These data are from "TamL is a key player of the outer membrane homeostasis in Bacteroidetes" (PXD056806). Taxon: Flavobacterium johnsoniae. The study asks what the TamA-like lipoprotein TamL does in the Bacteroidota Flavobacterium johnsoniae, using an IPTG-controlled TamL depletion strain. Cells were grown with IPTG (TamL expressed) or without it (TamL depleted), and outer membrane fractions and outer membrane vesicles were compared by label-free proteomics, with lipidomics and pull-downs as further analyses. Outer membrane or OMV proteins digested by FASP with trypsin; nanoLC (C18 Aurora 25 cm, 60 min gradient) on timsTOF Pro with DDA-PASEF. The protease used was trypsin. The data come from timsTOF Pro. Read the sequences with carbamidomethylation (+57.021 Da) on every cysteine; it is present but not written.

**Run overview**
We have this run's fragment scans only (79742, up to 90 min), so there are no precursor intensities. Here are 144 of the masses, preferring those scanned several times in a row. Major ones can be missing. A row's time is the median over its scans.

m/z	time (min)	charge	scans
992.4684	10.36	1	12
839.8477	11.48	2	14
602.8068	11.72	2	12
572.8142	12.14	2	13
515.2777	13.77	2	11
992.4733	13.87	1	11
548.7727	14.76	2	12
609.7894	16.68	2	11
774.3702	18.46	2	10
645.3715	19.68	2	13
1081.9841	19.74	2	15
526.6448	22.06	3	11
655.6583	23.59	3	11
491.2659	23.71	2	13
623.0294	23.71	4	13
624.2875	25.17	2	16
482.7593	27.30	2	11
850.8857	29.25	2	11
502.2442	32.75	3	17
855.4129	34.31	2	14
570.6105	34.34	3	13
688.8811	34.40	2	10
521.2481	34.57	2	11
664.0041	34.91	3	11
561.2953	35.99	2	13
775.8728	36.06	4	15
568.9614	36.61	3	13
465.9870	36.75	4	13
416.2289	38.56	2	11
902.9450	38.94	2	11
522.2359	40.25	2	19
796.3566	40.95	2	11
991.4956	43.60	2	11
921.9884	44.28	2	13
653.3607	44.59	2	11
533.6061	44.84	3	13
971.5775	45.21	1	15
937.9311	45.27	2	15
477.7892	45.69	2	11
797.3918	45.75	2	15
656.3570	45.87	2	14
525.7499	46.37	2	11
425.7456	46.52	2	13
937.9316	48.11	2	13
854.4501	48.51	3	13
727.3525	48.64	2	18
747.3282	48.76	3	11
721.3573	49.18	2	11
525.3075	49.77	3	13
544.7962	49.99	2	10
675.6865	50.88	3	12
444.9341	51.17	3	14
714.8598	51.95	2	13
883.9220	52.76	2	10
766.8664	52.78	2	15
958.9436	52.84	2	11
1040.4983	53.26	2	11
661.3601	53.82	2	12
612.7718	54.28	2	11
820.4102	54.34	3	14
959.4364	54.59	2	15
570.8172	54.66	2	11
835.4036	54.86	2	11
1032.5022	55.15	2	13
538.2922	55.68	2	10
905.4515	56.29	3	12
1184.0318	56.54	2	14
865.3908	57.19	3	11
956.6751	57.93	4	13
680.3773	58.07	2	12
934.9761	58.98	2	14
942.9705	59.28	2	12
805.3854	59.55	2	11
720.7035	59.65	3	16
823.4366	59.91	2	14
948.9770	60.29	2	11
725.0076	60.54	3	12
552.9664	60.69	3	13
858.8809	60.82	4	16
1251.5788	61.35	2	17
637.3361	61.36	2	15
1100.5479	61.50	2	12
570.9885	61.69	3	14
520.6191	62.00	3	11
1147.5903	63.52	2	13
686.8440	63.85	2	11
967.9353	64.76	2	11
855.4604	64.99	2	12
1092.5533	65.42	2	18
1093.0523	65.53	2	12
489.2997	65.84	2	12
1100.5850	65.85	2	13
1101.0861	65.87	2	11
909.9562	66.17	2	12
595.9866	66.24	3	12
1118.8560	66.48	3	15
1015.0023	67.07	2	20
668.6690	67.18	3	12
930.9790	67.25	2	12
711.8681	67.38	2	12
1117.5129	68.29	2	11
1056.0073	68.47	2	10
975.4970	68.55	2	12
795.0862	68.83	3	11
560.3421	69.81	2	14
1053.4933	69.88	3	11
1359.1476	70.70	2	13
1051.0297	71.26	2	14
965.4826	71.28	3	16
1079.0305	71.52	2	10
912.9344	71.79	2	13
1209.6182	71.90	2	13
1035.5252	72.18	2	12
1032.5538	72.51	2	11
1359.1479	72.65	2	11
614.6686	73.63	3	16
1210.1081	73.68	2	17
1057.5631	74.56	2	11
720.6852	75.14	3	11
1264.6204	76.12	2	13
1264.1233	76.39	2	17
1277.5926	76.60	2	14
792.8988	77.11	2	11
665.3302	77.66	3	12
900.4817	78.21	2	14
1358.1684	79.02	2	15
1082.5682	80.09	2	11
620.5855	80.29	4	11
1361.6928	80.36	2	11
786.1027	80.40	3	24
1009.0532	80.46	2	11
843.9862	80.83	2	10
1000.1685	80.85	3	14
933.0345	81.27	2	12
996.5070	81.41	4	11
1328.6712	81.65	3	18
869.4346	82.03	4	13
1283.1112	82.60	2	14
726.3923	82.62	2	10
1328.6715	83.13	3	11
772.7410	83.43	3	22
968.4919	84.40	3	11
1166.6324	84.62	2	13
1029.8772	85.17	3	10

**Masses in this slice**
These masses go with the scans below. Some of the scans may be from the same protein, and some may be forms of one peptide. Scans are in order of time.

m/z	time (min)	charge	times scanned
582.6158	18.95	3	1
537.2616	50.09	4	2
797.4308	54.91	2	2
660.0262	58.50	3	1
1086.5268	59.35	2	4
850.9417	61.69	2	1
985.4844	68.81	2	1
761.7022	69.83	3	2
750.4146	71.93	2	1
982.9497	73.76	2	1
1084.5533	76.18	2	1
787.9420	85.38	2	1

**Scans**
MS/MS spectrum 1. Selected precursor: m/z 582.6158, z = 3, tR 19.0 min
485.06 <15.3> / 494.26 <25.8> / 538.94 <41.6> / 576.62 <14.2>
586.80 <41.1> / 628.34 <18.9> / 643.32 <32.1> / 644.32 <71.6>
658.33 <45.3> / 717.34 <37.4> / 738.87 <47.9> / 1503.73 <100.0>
Match: GGQAFNGQDSRPENIR (60%)
Source protein: Predicted oxidoreductase (SAMN05444388_103150, A0A1M5KNL2), if the peptide is right
Assignments:
y5	628.34
y11++	643.32
y13	1503.73
prec-H2O+++	576.62

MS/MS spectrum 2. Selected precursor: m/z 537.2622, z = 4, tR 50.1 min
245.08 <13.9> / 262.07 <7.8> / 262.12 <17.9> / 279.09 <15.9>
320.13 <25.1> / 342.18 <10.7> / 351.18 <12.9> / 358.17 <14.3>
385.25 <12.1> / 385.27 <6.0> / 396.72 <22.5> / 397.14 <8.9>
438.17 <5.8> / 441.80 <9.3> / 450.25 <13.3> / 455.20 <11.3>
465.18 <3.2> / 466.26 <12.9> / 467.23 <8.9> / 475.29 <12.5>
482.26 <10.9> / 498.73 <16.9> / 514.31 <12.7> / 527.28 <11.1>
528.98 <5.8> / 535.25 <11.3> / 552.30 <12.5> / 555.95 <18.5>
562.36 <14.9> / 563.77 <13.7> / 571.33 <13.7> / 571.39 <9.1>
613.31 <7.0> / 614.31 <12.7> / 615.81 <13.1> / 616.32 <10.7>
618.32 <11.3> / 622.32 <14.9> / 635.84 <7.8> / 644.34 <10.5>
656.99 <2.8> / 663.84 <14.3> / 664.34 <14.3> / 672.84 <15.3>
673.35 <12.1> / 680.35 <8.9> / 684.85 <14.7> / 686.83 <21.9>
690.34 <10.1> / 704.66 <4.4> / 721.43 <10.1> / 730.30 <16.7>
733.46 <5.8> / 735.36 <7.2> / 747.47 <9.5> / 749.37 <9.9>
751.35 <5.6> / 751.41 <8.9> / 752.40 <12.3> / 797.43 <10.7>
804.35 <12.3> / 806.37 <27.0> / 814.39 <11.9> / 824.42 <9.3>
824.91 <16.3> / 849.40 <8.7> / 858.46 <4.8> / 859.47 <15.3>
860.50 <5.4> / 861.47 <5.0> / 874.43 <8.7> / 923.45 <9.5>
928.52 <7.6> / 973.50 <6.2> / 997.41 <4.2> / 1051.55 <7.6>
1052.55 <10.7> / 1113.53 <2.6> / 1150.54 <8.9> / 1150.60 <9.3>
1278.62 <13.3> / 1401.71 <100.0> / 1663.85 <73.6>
Match: no confident match

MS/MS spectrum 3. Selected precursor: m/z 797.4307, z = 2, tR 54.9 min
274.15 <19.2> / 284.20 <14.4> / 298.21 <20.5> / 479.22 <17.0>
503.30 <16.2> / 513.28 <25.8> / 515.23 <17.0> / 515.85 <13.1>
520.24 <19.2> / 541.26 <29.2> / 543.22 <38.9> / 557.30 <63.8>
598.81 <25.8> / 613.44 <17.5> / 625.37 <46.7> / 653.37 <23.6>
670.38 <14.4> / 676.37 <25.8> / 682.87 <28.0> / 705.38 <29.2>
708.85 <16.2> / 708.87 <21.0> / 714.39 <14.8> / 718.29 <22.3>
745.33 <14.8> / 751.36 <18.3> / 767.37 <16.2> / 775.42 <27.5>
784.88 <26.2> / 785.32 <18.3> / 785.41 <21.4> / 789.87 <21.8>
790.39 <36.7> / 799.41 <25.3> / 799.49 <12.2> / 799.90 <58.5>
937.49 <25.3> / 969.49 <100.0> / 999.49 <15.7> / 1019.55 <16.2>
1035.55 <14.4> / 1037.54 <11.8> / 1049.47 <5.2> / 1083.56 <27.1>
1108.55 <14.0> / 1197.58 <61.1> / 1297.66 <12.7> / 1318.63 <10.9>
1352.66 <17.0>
Match: ALIVNNPSDLPEPSK (99%)
Source protein: Elongation factor 4 (lepA, A5FLU8)
Assignments:
y5	557.30
y6	670.38
y7	785.41
y9	969.49
y11	1197.58
y13++	705.38
b3	298.21
b6	625.37
b10-H2O	1019.55

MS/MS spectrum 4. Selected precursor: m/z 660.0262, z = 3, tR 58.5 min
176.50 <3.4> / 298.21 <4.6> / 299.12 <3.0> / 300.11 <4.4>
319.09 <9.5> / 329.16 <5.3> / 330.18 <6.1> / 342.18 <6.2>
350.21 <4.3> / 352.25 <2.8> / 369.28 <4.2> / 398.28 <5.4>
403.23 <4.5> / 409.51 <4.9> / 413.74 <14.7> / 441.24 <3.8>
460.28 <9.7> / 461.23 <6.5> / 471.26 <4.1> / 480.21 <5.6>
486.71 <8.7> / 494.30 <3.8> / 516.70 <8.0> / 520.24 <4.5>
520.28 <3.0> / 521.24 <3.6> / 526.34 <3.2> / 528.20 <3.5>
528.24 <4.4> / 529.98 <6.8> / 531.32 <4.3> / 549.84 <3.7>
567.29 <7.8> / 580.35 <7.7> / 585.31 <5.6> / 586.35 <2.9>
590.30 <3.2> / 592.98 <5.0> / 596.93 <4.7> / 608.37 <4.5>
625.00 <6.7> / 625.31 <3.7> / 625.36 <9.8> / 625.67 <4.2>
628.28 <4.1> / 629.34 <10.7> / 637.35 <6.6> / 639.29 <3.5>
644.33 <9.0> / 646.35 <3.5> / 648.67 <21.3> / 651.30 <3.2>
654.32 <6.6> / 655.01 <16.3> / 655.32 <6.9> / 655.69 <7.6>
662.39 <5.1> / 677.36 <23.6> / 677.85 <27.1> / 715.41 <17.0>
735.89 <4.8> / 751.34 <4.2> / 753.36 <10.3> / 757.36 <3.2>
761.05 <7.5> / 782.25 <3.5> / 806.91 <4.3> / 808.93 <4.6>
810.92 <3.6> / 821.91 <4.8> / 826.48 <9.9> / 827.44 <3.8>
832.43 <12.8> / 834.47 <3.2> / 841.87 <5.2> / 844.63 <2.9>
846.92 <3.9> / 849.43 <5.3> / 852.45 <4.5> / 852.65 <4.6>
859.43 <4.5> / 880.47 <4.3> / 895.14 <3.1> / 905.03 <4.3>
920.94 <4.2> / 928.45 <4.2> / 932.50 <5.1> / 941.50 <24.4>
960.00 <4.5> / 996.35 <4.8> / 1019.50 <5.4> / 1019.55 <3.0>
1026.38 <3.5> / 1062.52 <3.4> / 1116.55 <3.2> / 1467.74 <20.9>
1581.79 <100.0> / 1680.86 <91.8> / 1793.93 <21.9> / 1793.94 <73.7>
Compared with scan 3, this peptide measures about 384.21 Da heavier. Recurring here: scan 3's b3 and b6. Moved by the same mass: scan 3's y5 to 941.50 (y8 here), y11 to 1581.79 (y14 here).
Match: ALIVNNPSDLPEPSKLDR (99%)
Source protein: Elongation factor 4 (lepA, A5FLU8)
Assignments:
y3	403.23
y4	531.32
y6	715.41
y8	941.50
y8++	471.26
y10++	585.31
y12++	677.36
y13	1467.74
y14	1581.79
y15	1680.86
y16	1793.94
b3	298.21
b6	625.36
y7-NH3	827.44
y15-NH3++	832.43
b5-NH3	494.30
b10-H2O	1019.55
internal-IVNN	441.24
y12++ iso1	677.85

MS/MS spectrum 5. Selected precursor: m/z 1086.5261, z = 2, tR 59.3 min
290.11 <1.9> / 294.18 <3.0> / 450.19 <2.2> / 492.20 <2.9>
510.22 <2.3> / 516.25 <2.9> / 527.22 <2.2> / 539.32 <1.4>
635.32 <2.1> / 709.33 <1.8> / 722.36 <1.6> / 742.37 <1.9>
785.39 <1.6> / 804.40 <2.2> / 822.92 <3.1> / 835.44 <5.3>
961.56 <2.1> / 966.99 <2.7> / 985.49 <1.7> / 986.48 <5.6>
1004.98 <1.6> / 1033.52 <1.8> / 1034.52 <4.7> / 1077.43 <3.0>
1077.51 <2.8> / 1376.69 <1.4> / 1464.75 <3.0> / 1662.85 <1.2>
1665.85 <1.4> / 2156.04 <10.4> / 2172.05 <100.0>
Match: TTYGSPTLSDQSVLSCQSLK (90%)
Source protein: Acetylornithine deacetylase (SAMN05444388_104152, A0A1M5MGL9)
Assignments:
y5	635.32
y6	722.36
y7	835.44
y13	1464.75
y15	1662.85
y18++	985.49
b5	510.22
y15-H2O++	822.92
prec	2172.05

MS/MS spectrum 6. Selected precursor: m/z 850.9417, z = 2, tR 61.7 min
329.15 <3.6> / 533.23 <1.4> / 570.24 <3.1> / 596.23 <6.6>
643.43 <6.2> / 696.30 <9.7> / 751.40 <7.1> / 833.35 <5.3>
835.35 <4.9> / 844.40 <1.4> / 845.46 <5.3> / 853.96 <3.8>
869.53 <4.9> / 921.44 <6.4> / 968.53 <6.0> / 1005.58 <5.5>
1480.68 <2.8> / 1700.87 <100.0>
Match: AQEFGYHPEIILAGR (90%)
Source protein: UDP-glucose/GDP-mannose dehydrogenase (Fjoh_0356, A5FN34)
Assignments:
y9	1005.58
y13++	751.40
b3	329.15
b5	533.23
b6	696.30
b7	833.35
prec	1700.87

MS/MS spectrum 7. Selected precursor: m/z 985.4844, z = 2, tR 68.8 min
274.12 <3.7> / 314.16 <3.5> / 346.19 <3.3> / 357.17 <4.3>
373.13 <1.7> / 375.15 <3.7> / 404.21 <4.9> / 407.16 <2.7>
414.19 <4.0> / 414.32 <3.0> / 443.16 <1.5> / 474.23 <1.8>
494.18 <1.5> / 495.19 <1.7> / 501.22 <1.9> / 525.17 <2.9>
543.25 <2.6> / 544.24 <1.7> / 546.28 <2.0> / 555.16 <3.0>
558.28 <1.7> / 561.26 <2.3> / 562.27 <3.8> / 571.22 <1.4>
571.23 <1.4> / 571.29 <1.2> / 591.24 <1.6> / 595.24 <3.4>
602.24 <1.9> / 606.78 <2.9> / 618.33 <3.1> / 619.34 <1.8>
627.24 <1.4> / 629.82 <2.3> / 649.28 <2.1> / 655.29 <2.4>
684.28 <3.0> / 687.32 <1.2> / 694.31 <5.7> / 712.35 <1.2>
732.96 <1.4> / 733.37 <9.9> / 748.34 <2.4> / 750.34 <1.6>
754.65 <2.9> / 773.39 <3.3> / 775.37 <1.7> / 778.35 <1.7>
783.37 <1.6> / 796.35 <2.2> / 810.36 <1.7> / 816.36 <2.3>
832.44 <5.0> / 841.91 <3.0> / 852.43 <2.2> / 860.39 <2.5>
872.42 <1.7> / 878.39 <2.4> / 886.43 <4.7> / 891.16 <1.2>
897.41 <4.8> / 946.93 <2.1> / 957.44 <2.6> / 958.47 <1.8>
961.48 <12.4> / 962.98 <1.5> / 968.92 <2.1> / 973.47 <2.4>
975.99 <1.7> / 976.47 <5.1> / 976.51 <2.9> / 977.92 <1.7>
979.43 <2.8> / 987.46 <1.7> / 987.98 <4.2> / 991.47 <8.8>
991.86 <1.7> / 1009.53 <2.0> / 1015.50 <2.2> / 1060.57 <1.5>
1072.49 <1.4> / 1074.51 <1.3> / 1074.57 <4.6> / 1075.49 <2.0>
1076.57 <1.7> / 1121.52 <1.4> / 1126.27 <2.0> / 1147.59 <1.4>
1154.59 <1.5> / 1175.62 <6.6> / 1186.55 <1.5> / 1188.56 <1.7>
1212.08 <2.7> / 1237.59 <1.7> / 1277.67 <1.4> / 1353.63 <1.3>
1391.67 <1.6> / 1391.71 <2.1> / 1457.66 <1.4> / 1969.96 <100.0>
Match: SLSSGFDTTLEVDQETLK (99%)
Source protein: UDP-glucose/GDP-mannose dehydrogenase (Fjoh_0356, A5FN34)
Assignments:
y5	618.33
y6	733.37
y7	832.44
y8	961.48
y9	1074.57
y10	1175.62
y12	1391.67
y15++	841.91
b7	694.31
b12	1237.59
y11-H2O++	629.82
b5-H2O	414.19
b6-H2O	561.26
b9-H2O	878.39
b10-H2O	991.47
prec-H2O++	976.47
prec	1969.96
internal-SGFD	407.16

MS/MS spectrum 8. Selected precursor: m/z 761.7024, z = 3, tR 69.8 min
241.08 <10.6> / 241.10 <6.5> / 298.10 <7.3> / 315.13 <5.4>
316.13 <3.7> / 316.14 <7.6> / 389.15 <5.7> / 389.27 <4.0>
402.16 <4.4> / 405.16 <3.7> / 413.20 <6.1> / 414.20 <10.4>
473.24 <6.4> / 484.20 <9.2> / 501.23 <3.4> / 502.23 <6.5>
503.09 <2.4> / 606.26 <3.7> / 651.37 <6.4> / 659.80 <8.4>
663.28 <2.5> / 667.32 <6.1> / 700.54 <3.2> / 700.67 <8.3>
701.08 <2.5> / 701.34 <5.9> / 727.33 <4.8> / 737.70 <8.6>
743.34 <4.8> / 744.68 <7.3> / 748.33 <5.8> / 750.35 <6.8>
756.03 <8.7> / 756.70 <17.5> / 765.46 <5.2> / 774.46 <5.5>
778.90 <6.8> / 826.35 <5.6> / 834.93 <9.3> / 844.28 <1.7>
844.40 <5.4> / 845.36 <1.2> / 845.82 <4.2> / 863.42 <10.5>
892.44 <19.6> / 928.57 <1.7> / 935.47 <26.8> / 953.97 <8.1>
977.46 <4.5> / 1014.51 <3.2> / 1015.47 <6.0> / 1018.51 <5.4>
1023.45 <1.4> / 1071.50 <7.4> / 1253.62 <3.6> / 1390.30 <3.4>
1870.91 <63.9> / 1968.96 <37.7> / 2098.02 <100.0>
Match: GQEVSPEYDKDICIFLQNK (90%)
Source protein: Uncharacterized protein (SAMN05444388_10779, A0A1M5QL58)
Assignments:
y12++	778.90
y15++	935.47
y16	1968.96
y17	2098.02
b3	315.13
b4	414.20
b5	501.23
b7	727.33
b3-NH3	298.10
b5-NH3	484.20
a5	473.24
prec-NH3+++	756.03

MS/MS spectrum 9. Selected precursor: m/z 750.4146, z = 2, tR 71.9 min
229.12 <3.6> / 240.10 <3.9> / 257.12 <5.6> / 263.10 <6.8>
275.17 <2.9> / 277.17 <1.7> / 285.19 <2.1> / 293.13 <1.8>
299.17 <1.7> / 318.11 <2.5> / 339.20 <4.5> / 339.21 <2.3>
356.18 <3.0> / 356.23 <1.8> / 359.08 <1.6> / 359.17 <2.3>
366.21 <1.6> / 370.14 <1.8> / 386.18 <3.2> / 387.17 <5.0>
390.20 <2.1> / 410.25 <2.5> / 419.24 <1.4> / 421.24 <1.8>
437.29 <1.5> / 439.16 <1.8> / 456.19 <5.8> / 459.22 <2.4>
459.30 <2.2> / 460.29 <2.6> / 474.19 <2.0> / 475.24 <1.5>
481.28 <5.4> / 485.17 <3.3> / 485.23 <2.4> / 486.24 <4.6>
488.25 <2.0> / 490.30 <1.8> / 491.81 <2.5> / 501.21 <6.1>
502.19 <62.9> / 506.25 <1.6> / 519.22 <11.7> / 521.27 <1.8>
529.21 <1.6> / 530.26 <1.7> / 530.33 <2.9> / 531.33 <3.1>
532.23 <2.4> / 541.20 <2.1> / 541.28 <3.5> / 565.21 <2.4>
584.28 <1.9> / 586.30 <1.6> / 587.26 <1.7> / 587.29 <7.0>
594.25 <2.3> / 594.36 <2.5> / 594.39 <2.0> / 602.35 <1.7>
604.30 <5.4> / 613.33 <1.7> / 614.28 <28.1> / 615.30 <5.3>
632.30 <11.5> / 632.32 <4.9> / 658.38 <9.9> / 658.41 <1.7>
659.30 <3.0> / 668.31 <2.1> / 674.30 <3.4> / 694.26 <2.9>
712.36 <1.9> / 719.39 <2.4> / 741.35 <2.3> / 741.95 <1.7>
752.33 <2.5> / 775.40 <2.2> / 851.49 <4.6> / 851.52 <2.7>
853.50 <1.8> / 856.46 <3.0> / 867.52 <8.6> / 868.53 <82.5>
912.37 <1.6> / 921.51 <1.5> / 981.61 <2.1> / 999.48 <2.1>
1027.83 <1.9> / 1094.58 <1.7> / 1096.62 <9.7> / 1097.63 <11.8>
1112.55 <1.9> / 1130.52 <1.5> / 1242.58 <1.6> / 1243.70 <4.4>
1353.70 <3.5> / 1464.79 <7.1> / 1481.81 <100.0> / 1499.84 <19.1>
Match: QQFDIPIQAAIGAK (99%)
Source protein: Elongation factor 4 (lepA, A5FLU8)
Assignments:
y3	275.17
y5	459.30
y6	530.33
y7	658.38
y9	868.53
y10	981.61
y11	1096.62
y12	1243.70
b2	257.12
b4	519.22
b5	632.30
b10	1112.55
b13	1353.70
y9-NH3	851.49
b2-NH3	240.10
b3-H2O	386.18
b3-NH3	387.17
b4-H2O	501.21
b4-NH3	502.19
b10-H2O	1094.58
a5	604.30
internal-PIQ	339.20
internal-PIQAA	481.28
y11 iso1	1097.63

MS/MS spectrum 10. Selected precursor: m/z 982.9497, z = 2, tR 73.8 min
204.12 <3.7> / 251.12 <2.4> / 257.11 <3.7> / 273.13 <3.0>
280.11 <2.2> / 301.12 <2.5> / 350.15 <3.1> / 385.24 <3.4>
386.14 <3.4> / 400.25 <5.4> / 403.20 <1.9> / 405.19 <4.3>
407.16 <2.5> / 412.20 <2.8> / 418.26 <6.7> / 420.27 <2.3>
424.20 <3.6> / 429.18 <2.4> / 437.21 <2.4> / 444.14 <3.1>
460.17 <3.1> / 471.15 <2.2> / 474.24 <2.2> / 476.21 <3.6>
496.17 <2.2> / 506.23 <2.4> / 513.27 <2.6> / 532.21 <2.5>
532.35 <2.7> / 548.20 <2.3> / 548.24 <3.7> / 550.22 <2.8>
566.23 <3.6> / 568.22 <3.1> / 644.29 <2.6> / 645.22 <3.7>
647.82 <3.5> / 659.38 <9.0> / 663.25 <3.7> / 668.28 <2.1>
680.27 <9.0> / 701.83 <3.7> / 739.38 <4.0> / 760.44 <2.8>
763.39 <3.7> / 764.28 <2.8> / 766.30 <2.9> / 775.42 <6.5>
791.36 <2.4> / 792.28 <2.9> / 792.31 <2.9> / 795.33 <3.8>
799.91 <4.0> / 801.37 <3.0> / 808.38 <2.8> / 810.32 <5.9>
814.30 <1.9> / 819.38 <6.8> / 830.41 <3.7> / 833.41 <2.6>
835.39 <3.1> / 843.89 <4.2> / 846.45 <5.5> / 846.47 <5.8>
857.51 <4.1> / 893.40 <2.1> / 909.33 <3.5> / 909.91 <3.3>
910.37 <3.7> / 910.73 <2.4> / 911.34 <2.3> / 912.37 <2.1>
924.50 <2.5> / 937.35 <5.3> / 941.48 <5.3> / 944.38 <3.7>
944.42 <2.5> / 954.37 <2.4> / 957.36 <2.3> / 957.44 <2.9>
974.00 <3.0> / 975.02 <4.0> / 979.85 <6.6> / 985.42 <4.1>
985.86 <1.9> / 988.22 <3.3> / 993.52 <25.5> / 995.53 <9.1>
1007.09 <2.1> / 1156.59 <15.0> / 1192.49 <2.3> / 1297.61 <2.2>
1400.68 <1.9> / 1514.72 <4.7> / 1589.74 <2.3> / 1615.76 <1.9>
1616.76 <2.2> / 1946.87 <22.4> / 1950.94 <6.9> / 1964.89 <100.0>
Match: FMATDNEYFADEIGTLK (99%)
Source protein: Elongation factor 4 (lepA, A5FLU8)
Assignments:
y4	418.26
y7	775.42
y8	846.45
y9	993.52
y10	1156.59
y13	1514.72
y14	1615.76
y14++	808.38
y15++	843.89
b3	350.15
b5	566.23
b6	680.27
y4-H2O	400.25
y15-NH3++	835.39
b6-NH3	663.25
b7-NH3	792.28
b8-H2O	954.37
a2	251.12
prec	1964.89
internal-IGTL	385.24
internal-NEY	407.16
internal-TDNE	460.17
y14 iso1	1616.76

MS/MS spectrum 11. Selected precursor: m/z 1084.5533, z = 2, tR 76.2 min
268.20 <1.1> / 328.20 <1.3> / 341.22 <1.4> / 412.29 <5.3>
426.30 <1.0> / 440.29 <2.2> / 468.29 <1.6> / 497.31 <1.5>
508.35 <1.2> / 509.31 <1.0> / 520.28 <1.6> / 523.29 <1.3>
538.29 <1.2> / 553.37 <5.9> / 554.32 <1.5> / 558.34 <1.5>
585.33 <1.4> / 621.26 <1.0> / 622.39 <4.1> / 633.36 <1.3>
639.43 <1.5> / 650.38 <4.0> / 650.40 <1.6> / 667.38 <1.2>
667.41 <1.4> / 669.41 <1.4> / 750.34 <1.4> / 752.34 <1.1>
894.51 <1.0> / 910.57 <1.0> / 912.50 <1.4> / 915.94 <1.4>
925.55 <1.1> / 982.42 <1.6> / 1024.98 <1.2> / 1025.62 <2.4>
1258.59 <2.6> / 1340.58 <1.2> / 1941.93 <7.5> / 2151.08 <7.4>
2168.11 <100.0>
Match: LLNVLNPFLYGSSSYHSEK (90%)
Source protein: Uncharacterized protein (SAMN05444388_10779, A0A1M5QL58)
Assignments:
y6	750.34
y17	1941.93
b3	341.22
b4	440.29
b5	553.37
b6	667.41
b6-NH3	650.38
b8-NH3	894.51
a4	412.29
prec	2168.11

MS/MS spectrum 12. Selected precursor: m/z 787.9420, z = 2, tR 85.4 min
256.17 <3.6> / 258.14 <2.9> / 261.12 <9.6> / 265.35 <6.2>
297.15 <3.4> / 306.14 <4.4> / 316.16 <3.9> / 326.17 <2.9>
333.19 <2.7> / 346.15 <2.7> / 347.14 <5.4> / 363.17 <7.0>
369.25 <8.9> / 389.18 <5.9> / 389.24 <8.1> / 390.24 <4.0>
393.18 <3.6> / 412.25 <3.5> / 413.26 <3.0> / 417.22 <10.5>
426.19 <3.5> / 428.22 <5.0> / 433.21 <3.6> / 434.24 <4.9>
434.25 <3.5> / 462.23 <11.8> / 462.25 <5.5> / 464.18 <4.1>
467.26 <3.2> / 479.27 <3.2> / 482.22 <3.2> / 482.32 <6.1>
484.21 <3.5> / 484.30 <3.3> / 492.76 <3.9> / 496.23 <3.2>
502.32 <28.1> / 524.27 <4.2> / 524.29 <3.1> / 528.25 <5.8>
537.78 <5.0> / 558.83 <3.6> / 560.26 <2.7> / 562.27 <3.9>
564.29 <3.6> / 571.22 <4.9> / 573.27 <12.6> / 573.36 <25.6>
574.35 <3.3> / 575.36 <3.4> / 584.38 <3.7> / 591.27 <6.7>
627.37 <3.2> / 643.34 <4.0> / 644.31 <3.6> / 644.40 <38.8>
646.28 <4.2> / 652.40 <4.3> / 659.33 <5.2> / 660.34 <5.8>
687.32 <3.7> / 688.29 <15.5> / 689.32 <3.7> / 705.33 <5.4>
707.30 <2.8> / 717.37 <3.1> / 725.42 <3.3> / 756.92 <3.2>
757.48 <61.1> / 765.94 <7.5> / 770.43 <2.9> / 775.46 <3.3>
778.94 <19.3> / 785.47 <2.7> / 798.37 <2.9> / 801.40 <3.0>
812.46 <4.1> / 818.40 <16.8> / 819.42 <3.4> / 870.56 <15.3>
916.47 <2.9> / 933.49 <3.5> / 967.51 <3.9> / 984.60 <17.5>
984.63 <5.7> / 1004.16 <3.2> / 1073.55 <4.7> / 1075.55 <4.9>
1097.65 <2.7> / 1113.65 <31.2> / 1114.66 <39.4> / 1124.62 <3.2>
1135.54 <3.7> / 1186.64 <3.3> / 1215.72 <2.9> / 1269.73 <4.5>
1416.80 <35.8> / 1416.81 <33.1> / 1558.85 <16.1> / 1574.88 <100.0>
Match: TGFGVENILAAIIEK (99%)
Source protein: Elongation factor 4 (lepA, A5FLU8)
Assignments:
y3	389.24
y4	502.32
y5	573.36
y6	644.40
y7	757.48
y8	870.56
y9	984.60
y10	1113.65
y12	1269.73
y13	1416.81
b3	306.14
b4	363.17
b5	462.23
b6	591.27
b7	705.33
b8	818.40
b11	1073.55
b12	1186.64
y2-H2O	258.14
y6-NH3	627.37
y9-NH3++	484.30
b6-H2O	573.27
b7-H2O	687.32
b7-NH3	688.29
a5	434.24
prec-H2O++	778.94
prec	1574.88
internal-ILAA	369.25
internal-NILA	412.25
y10 iso1	1114.66

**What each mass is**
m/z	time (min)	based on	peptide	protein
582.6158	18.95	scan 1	GGQAFNGQDSRPENIR (uncertain)	Predicted oxidoreductase (A0A1M5KNL2), if the peptide is right
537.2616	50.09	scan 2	unknown	-
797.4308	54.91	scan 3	ALIVNNPSDLPEPSK	lepA
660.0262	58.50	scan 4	ALIVNNPSDLPEPSKLDR	lepA
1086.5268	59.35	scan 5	TTYGSPTLSDQSVLSCQSLK	Acetylornithine deacetylase (A0A1M5MGL9)
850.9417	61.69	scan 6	AQEFGYHPEIILAGR	UDP-glucose/GDP-mannose dehydrogenase (A5FN34)
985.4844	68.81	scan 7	SLSSGFDTTLEVDQETLK	UDP-glucose/GDP-mannose dehydrogenase (A5FN34)
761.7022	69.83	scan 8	GQEVSPEYDKDICIFLQNK	Uncharacterized protein (A0A1M5QL58)
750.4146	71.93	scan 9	QQFDIPIQAAIGAK	lepA
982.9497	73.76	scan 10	FMATDNEYFADEIGTLK	lepA
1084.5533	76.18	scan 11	LLNVLNPFLYGSSSYHSEK	Uncharacterized protein (A0A1M5QL58)
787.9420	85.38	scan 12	TGFGVENILAAIIEK	lepA

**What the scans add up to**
- Scans 3, 4, 9, 10 and 12: 5 peptides of Elongation factor 4 (lepA, A5FLU8). These scans cover residues 164-178, 224-240, 382-399 and 524-537 of its 598 residues.
- Scans 6 and 7: 2 peptides of UDP-glucose/GDP-mannose dehydrogenase (Fjoh_0356, A5FN34). These scans cover residues 43-60 and 281-295 of its 429 residues.
- Scans 8 and 11: 2 peptides of Uncharacterized protein (SAMN05444388_10779, A0A1M5QL58). These scans cover residues 129-147 and 236-254 of its 391 residues.